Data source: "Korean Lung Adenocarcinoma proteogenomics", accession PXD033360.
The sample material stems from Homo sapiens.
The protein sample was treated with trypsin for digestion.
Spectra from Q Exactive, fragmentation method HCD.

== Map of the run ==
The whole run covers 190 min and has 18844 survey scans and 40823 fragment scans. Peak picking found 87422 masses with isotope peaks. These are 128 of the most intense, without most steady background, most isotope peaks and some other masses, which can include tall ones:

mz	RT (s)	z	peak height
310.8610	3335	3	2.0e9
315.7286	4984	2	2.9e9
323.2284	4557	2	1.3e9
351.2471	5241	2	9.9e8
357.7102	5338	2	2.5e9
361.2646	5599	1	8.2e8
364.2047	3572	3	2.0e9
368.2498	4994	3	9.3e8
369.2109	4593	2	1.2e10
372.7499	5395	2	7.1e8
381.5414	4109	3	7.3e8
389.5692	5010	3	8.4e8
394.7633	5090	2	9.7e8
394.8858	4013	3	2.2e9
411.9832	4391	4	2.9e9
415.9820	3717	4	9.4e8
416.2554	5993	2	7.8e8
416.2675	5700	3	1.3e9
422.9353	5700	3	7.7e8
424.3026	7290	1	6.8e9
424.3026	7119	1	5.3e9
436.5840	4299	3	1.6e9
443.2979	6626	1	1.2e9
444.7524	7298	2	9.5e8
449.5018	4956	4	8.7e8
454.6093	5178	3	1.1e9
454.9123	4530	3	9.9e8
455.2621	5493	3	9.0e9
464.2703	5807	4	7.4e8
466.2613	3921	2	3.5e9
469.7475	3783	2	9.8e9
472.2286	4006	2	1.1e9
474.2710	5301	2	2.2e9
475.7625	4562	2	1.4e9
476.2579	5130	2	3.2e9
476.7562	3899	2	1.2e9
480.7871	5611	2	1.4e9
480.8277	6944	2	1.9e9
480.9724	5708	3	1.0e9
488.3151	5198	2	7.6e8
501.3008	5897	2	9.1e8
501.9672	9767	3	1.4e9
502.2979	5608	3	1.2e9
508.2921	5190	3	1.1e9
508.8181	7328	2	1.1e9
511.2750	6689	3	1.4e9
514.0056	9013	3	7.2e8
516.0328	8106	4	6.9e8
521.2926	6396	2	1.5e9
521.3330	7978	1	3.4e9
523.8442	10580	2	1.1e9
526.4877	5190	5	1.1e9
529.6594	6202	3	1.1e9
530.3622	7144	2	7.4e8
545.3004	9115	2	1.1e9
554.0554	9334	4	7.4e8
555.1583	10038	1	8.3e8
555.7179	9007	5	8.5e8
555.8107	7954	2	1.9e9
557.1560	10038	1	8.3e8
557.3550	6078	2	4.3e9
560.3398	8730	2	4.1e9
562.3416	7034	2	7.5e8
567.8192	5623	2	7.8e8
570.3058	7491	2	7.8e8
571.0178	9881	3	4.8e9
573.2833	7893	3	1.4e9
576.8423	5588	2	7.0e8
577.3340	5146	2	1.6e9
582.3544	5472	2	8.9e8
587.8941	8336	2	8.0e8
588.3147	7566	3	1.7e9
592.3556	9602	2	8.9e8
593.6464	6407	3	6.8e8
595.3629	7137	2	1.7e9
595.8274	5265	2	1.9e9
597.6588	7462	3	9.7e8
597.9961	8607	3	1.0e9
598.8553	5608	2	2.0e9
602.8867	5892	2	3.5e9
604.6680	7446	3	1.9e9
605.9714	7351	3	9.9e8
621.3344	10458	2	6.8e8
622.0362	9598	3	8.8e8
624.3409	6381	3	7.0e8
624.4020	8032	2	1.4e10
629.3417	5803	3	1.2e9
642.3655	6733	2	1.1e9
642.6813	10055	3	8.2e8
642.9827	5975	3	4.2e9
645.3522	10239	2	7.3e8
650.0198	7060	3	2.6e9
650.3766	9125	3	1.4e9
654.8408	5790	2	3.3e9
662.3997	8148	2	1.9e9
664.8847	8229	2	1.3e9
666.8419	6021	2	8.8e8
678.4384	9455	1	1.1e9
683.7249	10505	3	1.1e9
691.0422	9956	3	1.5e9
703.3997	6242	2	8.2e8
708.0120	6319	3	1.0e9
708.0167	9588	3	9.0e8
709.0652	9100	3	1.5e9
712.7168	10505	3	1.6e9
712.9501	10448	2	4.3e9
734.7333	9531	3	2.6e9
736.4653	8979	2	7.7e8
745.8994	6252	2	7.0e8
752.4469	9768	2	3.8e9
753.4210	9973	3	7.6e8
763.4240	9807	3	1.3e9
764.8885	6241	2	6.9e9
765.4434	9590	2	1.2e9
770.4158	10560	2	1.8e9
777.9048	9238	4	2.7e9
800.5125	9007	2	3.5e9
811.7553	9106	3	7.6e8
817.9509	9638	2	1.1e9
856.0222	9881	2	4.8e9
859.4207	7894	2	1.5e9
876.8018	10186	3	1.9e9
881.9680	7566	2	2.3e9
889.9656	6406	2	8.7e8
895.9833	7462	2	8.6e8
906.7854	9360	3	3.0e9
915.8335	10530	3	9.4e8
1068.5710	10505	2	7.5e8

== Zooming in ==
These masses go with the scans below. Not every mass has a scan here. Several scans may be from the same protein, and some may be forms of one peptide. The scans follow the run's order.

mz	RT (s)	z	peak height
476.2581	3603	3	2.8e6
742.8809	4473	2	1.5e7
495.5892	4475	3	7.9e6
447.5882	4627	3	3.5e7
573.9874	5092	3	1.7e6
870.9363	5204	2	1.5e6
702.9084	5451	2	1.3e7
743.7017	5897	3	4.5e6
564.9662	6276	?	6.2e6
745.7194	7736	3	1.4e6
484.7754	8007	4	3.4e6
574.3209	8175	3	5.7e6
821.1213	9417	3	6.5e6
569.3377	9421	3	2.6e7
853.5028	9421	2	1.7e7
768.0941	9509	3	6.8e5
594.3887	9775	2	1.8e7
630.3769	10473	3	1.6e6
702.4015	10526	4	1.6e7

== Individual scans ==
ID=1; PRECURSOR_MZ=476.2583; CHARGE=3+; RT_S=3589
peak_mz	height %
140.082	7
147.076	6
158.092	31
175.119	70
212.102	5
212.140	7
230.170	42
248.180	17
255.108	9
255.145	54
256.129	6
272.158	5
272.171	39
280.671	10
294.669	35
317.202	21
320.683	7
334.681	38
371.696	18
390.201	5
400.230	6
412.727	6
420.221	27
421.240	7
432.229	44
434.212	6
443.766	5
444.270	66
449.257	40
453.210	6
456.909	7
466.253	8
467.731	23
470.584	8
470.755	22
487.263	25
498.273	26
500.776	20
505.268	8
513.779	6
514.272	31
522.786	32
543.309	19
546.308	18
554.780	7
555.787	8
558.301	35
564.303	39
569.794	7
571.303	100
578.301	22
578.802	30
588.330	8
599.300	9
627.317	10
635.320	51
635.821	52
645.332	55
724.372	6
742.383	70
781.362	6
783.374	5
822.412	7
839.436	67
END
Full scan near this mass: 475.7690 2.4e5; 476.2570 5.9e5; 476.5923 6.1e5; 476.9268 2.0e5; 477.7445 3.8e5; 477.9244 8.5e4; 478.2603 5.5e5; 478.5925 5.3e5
Annotation: 158.092: y1-NH3; 175.119: y1; 230.170: cleaved tag; 255.145: y2-NH3; 256.129: internal PSA; 272.171: y2; 294.669: b3^2; 317.202: b1; 334.681: b4-NH3^2; 371.696: y7^2; 400.230: y3; 420.221: y8^2; 432.229: b2; 470.584: precursor-NH3^3; 470.755: b7^2; 487.263: y4; 498.273: y9^2; 505.268: b8-H2O^2; 514.272: b8^2; 555.787: y10^2; 558.301: y5; 571.303: b3-NH3; 578.301: b9^2; 578.802: b9^2+i; 588.330: b3; 627.317: y6-H2O; 645.332: y6; 724.372: y7-H2O; 742.383: y7; 822.412: y8-NH3; 839.436: y8
Ranking:
#1 [TMT6plex]-SDRPPSASQPR (prob. 99%)
From: von Willebrand factor A domain-containing protein 5A (VWA5A, O00534)

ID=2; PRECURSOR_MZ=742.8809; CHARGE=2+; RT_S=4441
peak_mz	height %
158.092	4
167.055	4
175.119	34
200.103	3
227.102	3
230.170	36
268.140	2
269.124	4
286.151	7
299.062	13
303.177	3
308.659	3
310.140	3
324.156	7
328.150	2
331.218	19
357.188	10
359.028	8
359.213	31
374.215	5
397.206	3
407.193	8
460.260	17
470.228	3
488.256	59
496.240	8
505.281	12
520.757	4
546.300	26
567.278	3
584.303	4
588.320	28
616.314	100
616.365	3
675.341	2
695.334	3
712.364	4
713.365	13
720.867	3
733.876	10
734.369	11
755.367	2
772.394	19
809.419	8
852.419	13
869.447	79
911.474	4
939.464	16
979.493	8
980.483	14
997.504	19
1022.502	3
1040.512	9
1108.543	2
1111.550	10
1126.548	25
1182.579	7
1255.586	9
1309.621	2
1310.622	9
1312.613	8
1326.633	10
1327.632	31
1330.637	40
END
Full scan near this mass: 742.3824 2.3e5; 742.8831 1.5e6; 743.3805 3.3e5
Annotation: 158.092: y1-NH3; 175.119: y1; 200.103: internal AQ; 227.102: internal PE; 230.170: cleaved tag; 286.151: y2-NH3; 303.177: y2; 310.140: internal PET-H2O; 324.156: internal PPE; 328.150: internal PET; 331.218: a1; 357.188: y3-NH3; 359.213: b1; 374.215: y3; 460.260: a2; 470.228: internal PETAA; 488.256: b2; 496.240: internal PPETA; 546.300: y5; 567.278: internal PPETAA; 588.320: a3; 616.314: b3; 675.341: y6; 713.365: b4; 733.876: precursor-H2O^2; 734.369: precursor-NH3^2; 755.367: y7-NH3; 772.394: y7; 852.419: y8-NH3; 869.447: y8; 939.464: b6; 979.493: y9-H2O; 980.483: y9-NH3; 997.504: y9; 1022.502: b7-H2O; 1040.512: b7; 1108.543: y10-H2O; 1111.550: b8; 1126.548: y10; 1182.579: b9
Ranking:
#1 [TMT6plex]-EEQPPETAAQR (prob. 99%)
From: ERO1-like protein alpha (ERO1A, Q96HE7)

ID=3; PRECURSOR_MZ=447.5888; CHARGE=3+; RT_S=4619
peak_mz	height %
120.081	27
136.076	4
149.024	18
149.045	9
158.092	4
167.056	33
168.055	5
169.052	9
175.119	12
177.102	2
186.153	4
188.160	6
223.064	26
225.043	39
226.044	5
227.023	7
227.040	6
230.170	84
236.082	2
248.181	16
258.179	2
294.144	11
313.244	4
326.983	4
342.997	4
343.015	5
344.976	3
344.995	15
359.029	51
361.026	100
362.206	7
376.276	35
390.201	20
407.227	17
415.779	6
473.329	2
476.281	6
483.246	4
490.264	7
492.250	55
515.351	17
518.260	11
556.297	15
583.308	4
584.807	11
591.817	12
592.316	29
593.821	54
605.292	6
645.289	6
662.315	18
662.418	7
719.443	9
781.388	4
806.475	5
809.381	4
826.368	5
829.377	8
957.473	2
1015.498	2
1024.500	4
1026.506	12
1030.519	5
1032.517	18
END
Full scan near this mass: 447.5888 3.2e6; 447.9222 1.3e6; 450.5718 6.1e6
Annotation: 120.081: immonium F; 230.170: cleaved tag; 258.179: y2-NH3^2; 362.206: a1; 376.276: y1; 390.201: b1; 476.281: y6^2; 483.246: b6^2; 490.264: a2; 515.351: y2-NH3; 518.260: b2; 605.292: b3; 645.289: b4-NH3; 662.315: b4; 662.418: y3-NH3; 719.443: y4-NH3; 781.388: a5; 806.475: y5-NH3; 809.381: b5
Ranking:
#1 [TMT6plex]-C[Carbamidomethyl]QSGFRK[TMT6plex] (prob. 99%)
From: von Willebrand factor A domain-containing protein 5A (VWA5A, O00534)

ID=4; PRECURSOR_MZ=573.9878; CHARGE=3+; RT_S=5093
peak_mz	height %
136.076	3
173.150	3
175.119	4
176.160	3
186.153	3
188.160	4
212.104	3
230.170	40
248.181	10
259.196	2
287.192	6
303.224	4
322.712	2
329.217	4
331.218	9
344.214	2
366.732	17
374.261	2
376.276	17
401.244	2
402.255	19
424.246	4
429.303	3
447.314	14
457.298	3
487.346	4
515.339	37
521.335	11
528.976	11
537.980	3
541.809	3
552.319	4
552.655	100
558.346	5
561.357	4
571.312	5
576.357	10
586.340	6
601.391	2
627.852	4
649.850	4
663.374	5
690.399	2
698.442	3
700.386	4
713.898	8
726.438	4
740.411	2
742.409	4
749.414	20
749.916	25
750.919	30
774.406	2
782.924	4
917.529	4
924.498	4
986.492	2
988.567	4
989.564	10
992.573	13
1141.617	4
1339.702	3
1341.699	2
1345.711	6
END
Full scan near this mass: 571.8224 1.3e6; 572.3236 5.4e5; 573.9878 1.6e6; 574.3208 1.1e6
Annotation: 230.170: cleaved tag; 303.224: a1; 331.218: b1; 366.732: y4^2; 374.261: a2; 376.276: y1; 402.255: b2; 424.246: y5^2; 429.303: y2-H2O; 447.314: y2; 487.346: a3; 515.339: b3; 552.655: precursor-CH4SO^3; 558.346: y3-H2O; 576.357: y3; 698.442: a5; 726.438: b5; 924.498: b7-CH4SO; 1141.617: y8-CH4SO
Ranking:
#1 [TMT6plex]-TALPNM[Oxidation]DREAK[TMT6plex] (prob. 99%)
From: Cadherin-11 (CDH11, P55287) (or a close relative)
Further peaks fit a co-eluting peptide: [TMT6plex]-GGIEGGAK[TMT6plex] (2+), giving 344.214: b2; 457.298: b3; 561.357: y4; 586.340: b4; 690.399: y5; 700.386: b6

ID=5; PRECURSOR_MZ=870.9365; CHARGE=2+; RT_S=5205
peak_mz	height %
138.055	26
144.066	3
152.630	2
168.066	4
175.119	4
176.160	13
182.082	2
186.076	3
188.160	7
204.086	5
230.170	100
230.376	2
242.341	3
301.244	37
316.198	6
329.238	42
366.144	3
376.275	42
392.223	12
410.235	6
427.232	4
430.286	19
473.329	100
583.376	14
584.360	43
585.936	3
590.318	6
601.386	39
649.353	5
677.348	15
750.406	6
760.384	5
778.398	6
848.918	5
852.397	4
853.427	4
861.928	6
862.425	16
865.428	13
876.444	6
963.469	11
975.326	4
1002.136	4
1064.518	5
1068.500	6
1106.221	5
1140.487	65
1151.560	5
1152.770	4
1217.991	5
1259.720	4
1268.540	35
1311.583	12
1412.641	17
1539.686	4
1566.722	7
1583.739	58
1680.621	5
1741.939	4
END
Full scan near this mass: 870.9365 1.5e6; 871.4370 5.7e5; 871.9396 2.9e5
Annotation: nothing assigned
Ranking: unidentified

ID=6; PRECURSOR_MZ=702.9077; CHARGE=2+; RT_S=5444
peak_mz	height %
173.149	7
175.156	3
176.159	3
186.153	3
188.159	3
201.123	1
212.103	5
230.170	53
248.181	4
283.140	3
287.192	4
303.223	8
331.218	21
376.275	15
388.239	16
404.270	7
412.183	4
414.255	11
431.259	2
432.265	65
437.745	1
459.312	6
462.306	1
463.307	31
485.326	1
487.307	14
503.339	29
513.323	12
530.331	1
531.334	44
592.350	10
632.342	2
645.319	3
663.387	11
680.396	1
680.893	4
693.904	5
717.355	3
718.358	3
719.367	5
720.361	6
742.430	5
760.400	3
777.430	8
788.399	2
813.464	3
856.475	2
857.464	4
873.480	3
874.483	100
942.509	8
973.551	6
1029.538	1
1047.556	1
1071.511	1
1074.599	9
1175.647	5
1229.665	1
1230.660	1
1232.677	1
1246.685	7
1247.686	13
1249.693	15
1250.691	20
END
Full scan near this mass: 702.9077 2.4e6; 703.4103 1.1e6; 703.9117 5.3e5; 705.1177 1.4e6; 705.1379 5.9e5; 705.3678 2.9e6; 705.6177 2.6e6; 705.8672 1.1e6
Annotation: 201.123: internal TV; 212.103: internal PN; 230.170: cleaved tag; 283.140: internal PNA; 303.223: a1; 331.218: b1; 376.275: y1; 404.270: a2; 412.183: internal PNAE; 414.255: b2-H2O; 432.265: b2; 437.745: y6^2; 463.307: y2; 503.339: a3; 513.323: b3-H2O; 531.334: b3; 592.350: y3; 663.387: y4; 693.904: precursor-H2O^2; 742.430: b5; 760.400: y5-NH3; 777.430: y5; 813.464: b6; 856.475: y6-H2O; 857.464: y6-NH3; 874.483: y6; 942.509: b7; 973.551: y7; 1029.538: b8; 1074.599: y8
Ranking:
#1 [TMT6plex]-TTVPNAESK[TMT6plex] (prob. 99%)
From: THO complex subunit 2 (THOC2, Q8NI27)

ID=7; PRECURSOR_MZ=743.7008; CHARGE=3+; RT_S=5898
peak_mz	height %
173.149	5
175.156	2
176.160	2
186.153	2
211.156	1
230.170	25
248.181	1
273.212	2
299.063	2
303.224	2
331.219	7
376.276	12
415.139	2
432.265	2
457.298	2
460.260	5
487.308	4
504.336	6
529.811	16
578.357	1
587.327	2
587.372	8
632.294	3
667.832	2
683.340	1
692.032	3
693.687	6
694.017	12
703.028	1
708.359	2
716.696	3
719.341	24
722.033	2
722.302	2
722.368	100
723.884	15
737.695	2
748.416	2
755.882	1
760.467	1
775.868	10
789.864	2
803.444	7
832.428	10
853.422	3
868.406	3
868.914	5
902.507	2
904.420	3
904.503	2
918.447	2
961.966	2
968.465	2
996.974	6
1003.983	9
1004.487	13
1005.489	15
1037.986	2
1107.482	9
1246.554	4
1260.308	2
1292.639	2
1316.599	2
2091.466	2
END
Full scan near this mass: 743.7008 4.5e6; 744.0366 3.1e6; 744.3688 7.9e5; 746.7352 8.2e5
Annotation: 230.170: cleaved tag; 303.224: a1; 331.219: b1; 376.276: y1; 432.265: a2; 460.260: b2; 487.308: y2-NH3; 504.336: y2; 587.372: y3-CH4SO; 632.294: b9^2; 719.341: b5; 722.368: precursor-CH4SO^3; 723.884: y10-CH4SO^2; 737.695: precursor-H2O^3; 755.882: y10^2; 789.864: b12^2; 803.444: y5-CH4SO; 832.428: b6; 1107.482: b8; 1246.554: b9-NH3
Ranking:
#1 [TMT6plex]-TEGSDLC[Carbamidomethyl]DRVSEM[Oxidation]QK[TMT6plex] (prob. 99%)
From: Dolichyl-diphosphooligosaccharide--protein glycosyltransferase subunit 1 (RPN1, P04843)

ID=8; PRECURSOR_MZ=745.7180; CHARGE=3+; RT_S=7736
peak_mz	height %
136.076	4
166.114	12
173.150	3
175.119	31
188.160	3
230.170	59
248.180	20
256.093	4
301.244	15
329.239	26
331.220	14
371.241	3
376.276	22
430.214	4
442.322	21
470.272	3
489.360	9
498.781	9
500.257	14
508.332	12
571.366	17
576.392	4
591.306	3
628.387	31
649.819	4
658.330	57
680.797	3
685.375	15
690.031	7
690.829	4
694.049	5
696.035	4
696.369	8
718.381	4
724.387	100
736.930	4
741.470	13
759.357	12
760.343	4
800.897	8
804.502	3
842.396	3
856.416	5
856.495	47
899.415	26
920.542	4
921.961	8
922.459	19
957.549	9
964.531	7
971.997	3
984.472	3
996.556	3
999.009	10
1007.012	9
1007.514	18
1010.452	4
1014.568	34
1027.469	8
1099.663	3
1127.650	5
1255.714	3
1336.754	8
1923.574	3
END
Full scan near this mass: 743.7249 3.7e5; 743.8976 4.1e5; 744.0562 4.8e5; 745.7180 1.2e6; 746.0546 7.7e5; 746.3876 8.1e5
Annotation: 166.114: y2^2; 175.119: y1; 230.170: cleaved tag; 301.244: a1; 329.239: b1; 331.220: y2; 442.322: b2; 500.257: y4-NH3; 571.366: b3; 628.387: b4; 724.387: precursor-CH4SO^3; 741.470: b5; 759.357: y6-NH3; 856.495: b6; 957.549: b7; 996.556: b8-H2O; 1014.568: b8; 1099.663: a9; 1127.650: b9; 1255.714: b10
Ranking:
#1 [TMT6plex]-VIEGLDTGLQGM[Oxidation]C[Carbamidomethyl]VGERR (prob. 99%)
From: Peptidyl-prolyl cis-trans isomerase FKBP10 (FKBP10, Q96AY3)

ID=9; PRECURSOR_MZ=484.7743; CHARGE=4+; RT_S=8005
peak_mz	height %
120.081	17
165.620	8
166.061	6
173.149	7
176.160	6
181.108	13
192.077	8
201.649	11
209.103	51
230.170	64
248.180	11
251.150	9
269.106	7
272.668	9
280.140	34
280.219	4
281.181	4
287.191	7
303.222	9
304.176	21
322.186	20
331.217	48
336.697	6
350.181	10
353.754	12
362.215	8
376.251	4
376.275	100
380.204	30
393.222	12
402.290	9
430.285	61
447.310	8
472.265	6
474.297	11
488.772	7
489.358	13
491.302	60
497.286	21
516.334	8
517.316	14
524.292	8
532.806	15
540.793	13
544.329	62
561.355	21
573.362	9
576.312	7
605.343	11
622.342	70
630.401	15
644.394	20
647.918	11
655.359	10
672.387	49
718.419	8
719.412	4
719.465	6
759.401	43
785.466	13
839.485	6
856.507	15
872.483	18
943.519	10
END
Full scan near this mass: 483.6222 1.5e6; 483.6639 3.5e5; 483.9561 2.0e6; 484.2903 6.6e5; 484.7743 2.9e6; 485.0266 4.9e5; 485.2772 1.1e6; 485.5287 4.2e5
Annotation: 181.108: internal AH-CO; 209.103: internal AH; 230.170: cleaved tag; 251.150: internal LH; 269.106: internal HM; 280.140: internal AHA; 303.222: a1; 322.186: internal LAH; 331.217: b1; 376.275: y1; 380.204: y4^2; 393.222: internal LAHA; 402.290: a2; 430.285: b2; 472.265: y6^2; 488.772: b7-NH3^2; 491.302: y2; 497.286: b7^2; 516.334: a3; 524.292: b8-NH3^2; 532.806: b8^2; 540.793: y7^2; 544.329: b3; 576.312: y8^2; 622.342: y3; 644.394: a4; 655.359: b4-NH3; 672.387: b4; 759.401: y4; 785.466: b5; 839.485: b6-NH3; 856.507: b6; 872.483: y5; 943.519: y6
Ranking:
#1 [TMT6plex]-TVNQLAHALHMDK[TMT6plex] (prob. 99%)
From: Mitofusin-1 (MFN1, Q8IWA4)

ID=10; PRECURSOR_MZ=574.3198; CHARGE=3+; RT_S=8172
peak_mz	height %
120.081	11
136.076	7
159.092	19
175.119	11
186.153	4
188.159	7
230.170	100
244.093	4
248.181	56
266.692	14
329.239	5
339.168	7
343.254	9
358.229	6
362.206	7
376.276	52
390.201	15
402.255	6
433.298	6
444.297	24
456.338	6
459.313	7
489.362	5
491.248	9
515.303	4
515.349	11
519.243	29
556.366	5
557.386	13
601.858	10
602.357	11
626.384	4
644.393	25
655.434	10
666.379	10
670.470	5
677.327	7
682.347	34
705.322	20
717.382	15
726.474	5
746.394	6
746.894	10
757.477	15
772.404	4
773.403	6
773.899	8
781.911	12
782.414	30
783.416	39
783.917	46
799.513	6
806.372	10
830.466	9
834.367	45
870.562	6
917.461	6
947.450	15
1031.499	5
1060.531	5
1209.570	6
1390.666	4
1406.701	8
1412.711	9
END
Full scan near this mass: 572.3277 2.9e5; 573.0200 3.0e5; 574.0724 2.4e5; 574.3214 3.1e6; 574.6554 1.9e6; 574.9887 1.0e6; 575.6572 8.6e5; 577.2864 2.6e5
Annotation: 159.092: immonium W; 230.170: cleaved tag; 266.692: y2^2; 362.206: a1; 376.276: y1; 390.201: b1; 444.297: y5^2; 491.248: a2; 515.349: y2-NH3; 519.243: b2; 601.858: y7^2; 602.357: y7^2+i; 644.393: y3-NH3; 666.379: y8^2; 677.327: a3; 705.322: b3; 757.477: y4-NH3; 806.372: a4; 834.367: b4; 870.562: y5-NH3; 947.450: b5; 1060.531: b6
Ranking:
#1 [TMT6plex]-C[Carbamidomethyl]EWELLERK[TMT6plex] (prob. 99%)
From: von Willebrand factor A domain-containing protein 5A (VWA5A, O00534)

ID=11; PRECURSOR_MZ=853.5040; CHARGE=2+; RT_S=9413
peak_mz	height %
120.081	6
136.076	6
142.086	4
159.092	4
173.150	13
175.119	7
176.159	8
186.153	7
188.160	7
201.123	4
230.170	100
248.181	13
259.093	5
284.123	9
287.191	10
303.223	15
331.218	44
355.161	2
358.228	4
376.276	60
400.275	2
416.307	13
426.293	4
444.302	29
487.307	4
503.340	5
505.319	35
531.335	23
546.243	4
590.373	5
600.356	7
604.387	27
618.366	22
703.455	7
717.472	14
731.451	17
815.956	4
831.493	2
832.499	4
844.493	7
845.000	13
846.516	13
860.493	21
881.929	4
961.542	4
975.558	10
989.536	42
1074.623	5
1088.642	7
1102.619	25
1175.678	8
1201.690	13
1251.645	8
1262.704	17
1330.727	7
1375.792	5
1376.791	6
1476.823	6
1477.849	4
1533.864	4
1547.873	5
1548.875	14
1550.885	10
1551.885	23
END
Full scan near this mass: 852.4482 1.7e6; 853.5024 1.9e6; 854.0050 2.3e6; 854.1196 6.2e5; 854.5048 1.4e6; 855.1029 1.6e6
Annotation: 201.123: internal IS; 230.170: cleaved tag; 259.093: internal EE; 303.223: a1; 331.218: b1; 376.276: y1; 416.307: a2; 426.293: b2-H2O; 444.302: b2; 487.307: y2-H2O; 503.340: a3; 505.319: y2; 531.335: b3; 590.373: a4; 600.356: b4-H2O; 604.387: y3; 618.366: b4; 703.455: a5; 717.472: y4; 731.451: b5; 832.499: a6; 844.493: precursor-H2O^2; 845.000: precursor-H2O^2+i; 846.516: y5; 860.493: b6; 961.542: a7; 975.558: y6; 989.536: b7; 1074.623: a8; 1088.642: y7; 1102.619: b8; 1175.678: y8; 1201.690: b9; 1262.704: y9; 1330.727: b10; 1375.792: y10; 1376.791: y10+i
Ranking:
#1 [TMT6plex]-TISSLEEIVEK[TMT6plex] (prob. 99%)
From: Transmembrane protein 192 (TMEM192, Q8IY95)

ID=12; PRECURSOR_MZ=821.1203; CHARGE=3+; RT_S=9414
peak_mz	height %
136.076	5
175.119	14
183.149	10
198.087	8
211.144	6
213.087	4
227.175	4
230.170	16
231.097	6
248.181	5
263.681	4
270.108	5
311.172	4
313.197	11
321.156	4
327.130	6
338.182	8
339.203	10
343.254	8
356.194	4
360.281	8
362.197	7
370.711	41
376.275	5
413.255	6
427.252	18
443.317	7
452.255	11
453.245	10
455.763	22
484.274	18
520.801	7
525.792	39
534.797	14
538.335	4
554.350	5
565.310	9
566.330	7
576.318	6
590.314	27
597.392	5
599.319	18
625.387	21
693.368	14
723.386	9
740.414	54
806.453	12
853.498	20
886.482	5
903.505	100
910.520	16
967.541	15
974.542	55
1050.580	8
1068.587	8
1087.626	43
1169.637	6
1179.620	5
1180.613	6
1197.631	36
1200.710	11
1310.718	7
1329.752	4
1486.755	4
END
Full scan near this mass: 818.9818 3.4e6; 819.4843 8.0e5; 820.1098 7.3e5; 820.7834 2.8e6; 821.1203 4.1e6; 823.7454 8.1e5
Annotation: 136.076: immonium Y; 175.119: y1; 230.170: cleaved tag; 321.156: y2-NH3; 338.182: y2; 339.203: internal PLQ; 343.254: b1; 356.194: internal LQN; 427.252: internal EILA; 452.255: y7^2; 453.245: internal PLQN; 554.350: b3-CH4SO; 565.310: y4; 566.330: internal PLQNI; 625.387: b4-CH4SO; 693.368: y5; 740.414: b5-CH4SO; 806.453: y6; 853.498: b6-CH4SO; 886.482: y7-NH3; 903.505: y7; 910.520: b7-CH4SO; 967.541: b8-CH4SO; 974.542: y8; 1068.587: b9-CH4SO; 1087.626: y9; 1197.631: b10-CH4SO; 1200.710: y10; 1310.718: b11-CH4SO; 1329.752: y11
Ranking:
#1 [TMT6plex]-LM[Oxidation]QADLGGTEILAPLQNIYR (prob. 90%)
From: von Willebrand factor A domain-containing protein 5A (VWA5A, O00534)

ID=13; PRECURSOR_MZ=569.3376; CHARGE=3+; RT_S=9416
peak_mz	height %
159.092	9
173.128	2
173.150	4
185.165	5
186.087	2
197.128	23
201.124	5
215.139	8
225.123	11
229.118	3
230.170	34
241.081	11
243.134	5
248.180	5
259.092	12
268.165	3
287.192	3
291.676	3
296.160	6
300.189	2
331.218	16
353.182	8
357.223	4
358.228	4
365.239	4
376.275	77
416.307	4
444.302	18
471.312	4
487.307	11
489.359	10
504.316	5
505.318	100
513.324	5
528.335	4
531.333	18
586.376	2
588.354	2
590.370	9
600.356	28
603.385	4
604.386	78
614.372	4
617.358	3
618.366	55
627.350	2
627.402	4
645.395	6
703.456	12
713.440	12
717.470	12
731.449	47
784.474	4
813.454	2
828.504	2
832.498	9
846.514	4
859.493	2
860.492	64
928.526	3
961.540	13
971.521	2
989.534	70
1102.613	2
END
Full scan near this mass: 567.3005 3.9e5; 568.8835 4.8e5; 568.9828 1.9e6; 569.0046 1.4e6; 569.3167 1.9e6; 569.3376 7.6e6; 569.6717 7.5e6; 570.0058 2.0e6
The same neutral mass as scan 11, in a different charge state and at about the same time. Recurring here: scan 11's b6, b7, b8, y1, y2, y3, y4 and y5.
Annotation: 173.128: internal IS-CO; 201.124: internal IS; 215.139: internal LE-CO; 225.123: internal LE-H2O; 229.118: internal VE; 230.170: cleaved tag; 241.081: internal EE-H2O; 243.134: internal LE; 259.092: internal EE; 331.218: b1; 376.275: y1; 416.307: a2; 444.302: b2; 487.307: y2-H2O; 505.318: y2; 513.324: b3-H2O; 531.333: b3; 586.376: y3-H2O; 590.370: a4; 600.356: b4-H2O; 604.386: y3; 618.366: b4; 703.456: a5; 713.440: b5-H2O; 717.470: y4; 731.449: b5; 828.504: y5-H2O; 832.498: a6; 846.514: y5; 860.492: b6; 961.540: a7; 971.521: b7-H2O; 989.534: b7; 1102.613: b8
Ranking:
#1 [TMT6plex]-TISSLEEIVEK[TMT6plex] (prob. 99%)
From: Transmembrane protein 192 (TMEM192, Q8IY95)

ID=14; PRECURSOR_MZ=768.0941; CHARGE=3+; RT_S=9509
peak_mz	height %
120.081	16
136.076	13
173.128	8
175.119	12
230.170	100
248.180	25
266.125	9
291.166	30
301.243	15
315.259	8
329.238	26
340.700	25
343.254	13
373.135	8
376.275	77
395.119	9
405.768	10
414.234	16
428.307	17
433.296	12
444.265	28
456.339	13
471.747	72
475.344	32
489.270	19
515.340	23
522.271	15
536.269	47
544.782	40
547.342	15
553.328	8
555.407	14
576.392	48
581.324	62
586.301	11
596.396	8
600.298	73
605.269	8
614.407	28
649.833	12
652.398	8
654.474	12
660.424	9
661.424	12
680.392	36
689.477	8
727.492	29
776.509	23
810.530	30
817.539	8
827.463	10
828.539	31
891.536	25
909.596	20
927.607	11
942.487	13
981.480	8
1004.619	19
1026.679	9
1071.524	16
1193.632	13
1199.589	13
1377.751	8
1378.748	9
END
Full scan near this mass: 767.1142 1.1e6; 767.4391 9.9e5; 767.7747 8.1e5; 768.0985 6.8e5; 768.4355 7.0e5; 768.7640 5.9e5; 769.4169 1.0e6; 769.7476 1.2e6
Annotation: 120.081: immonium F; 230.170: cleaved tag; 291.166: b3^2; 301.243: a1; 329.238: b1; 340.700: b4^2; 373.135: internal DEQ; 376.275: y1; 414.234: b5^2; 444.265: b2; 471.747: b6^2; 475.344: y2; 536.269: b7^2; 553.328: a3; 576.392: y3; 581.324: b3; 600.298: b8^2; 649.833: b9^2; 652.398: a4; 680.392: b4; 689.477: y4; 776.509: y5; 827.463: b5; 891.536: y6; 942.487: b6; 1004.619: y7; 1071.524: b7; 1199.589: b8
Ranking:
#1 [TMT6plex]-VDHVFDEQVIDSLTVK[TMT6plex] (prob. 99%)
From: Dolichyl-diphosphooligosaccharide--protein glycosyltransferase subunit 1 (RPN1, P04843)

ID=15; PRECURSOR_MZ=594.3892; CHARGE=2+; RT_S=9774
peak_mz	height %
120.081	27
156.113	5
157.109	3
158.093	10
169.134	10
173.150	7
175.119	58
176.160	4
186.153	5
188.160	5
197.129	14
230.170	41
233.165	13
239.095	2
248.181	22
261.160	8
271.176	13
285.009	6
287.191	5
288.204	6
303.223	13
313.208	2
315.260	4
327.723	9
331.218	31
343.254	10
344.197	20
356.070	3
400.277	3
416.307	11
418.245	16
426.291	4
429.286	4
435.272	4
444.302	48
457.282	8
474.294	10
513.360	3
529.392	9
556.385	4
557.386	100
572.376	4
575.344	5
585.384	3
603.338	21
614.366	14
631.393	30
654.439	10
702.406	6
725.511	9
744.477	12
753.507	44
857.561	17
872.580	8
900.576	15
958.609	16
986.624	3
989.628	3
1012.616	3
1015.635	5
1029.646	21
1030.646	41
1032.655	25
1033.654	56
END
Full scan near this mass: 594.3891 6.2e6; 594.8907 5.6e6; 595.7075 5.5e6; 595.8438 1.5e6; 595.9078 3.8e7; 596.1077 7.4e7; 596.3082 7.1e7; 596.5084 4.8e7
Annotation: 120.081: immonium F; 157.109: y1-H2O; 158.093: y1-NH3; 169.134: internal PV-CO; 175.119: y1; 197.129: internal PV; 230.170: cleaved tag; 233.165: internal FL-CO; 261.160: internal FL; 271.176: y2-NH3; 288.204: y2; 303.223: a1; 331.218: b1; 344.197: internal PVF; 416.307: a2; 418.245: y3-NH3; 426.291: b2-H2O; 429.286: y7^2; 435.272: y3; 444.302: b2; 457.282: internal LPVF; 529.392: a3; 557.386: b3; 585.384: precursor-H2O^2; 614.366: y5-NH3; 631.393: y5; 654.439: b4; 725.511: a5; 744.477: y6; 753.507: b5; 857.561: y7; 872.580: a6; 900.576: b6
Ranking:
#1 [TMT6plex]-TLLPVFLR (prob. 99%)
From: NLR family member X1 (NLRX1, Q86UT6)

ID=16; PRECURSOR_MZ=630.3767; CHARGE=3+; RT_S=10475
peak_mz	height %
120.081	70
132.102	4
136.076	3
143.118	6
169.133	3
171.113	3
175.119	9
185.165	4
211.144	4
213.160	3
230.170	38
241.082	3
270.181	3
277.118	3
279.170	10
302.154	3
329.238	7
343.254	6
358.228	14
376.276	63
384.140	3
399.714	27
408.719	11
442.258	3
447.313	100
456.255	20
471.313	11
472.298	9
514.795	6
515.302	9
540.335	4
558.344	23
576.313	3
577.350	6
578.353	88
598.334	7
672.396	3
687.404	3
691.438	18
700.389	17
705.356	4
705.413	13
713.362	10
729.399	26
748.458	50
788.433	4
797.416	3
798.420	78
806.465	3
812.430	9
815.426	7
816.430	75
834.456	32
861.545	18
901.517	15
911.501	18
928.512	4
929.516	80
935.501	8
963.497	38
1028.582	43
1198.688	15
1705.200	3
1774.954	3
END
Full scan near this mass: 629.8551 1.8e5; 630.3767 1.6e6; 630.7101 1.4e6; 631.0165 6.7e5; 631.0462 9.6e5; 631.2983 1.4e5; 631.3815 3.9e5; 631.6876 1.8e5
Annotation: 143.118: internal LG-CO; 171.113: internal LG; 185.165: internal LV-CO; 213.160: internal LV; 230.170: cleaved tag; 270.181: internal VLG; 302.154: internal GIM; 329.238: b1; 376.276: y1; 447.313: y2; 472.298: y7-NH3^2; 515.302: b3; 578.353: y3; 691.438: y4; 729.399: b5; 748.458: y5; 788.433: a6; 798.420: b6-H2O; 816.430: b6; 861.545: y6; 901.517: a7; 911.501: b7-H2O; 929.516: b7; 1028.582: b8; 1198.688: b10
Ranking:
#1 [TMT6plex]-VGEDVSLVLGIMAK[TMT6plex] (prob. 99%)
From: NLR family member X1 (NLRX1, Q86UT6)

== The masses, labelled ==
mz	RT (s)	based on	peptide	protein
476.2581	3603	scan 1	[TMT6plex]-SDRPPSASQPR	VWA5A
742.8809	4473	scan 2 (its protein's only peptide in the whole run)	[TMT6plex]-EEQPPETAAQR	ERO1A (rests on one peptide)
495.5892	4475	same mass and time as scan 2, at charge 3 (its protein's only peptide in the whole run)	[TMT6plex]-EEQPPETAAQR	ERO1A (rests on one peptide)
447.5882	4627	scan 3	[TMT6plex]-C[Carbamidomethyl]QSGFRK[TMT6plex]	VWA5A
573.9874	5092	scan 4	[TMT6plex]-TALPNM[Oxidation]DREAK[TMT6plex]	CDH11 (or a close relative)
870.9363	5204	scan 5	no label	-
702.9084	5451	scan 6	[TMT6plex]-TTVPNAESK[TMT6plex]	THOC2
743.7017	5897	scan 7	[TMT6plex]-TEGSDLC[Carbamidomethyl]DRVSEM[Oxidation]QK[TMT6plex]	RPN1
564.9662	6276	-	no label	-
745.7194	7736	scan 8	[TMT6plex]-VIEGLDTGLQGM[Oxidation]C[Carbamidomethyl]VGERR	FKBP10
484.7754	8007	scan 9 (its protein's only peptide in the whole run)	[TMT6plex]-TVNQLAHALHMDK[TMT6plex]	MFN1 (rests on one peptide)
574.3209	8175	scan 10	[TMT6plex]-C[Carbamidomethyl]EWELLERK[TMT6plex]	VWA5A
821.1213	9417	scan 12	[TMT6plex]-LM[Oxidation]QADLGGTEILAPLQNIYR	VWA5A
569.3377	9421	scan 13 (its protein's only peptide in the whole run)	[TMT6plex]-TISSLEEIVEK[TMT6plex]	TMEM192 (rests on one peptide)
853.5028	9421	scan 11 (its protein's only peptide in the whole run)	[TMT6plex]-TISSLEEIVEK[TMT6plex]	TMEM192 (rests on one peptide)
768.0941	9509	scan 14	[TMT6plex]-VDHVFDEQVIDSLTVK[TMT6plex]	RPN1
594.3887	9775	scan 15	[TMT6plex]-TLLPVFLR	NLRX1
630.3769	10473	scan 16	[TMT6plex]-VGEDVSLVLGIMAK[TMT6plex]	NLRX1
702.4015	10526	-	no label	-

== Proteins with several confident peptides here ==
- Scans 1, 3, 10 and 12: 4 peptides of von Willebrand factor A domain-containing protein 5A (VWA5A, O00534). These scans cover residues 359-378, 624-630, 634-644 and 743-751 of its 786 residues.
- Scans 7 and 14: 2 peptides of Dolichyl-diphosphooligosaccharide--protein glycosyltransferase subunit 1 (RPN1, P04843). These scans cover residues 356-371 and 539-553 of its 607 residues.
- Scans 15 and 16: 2 peptides of NLR family member X1 (NLRX1, Q86UT6). These scans cover residues 529-542 and 744-751 of its 975 residues.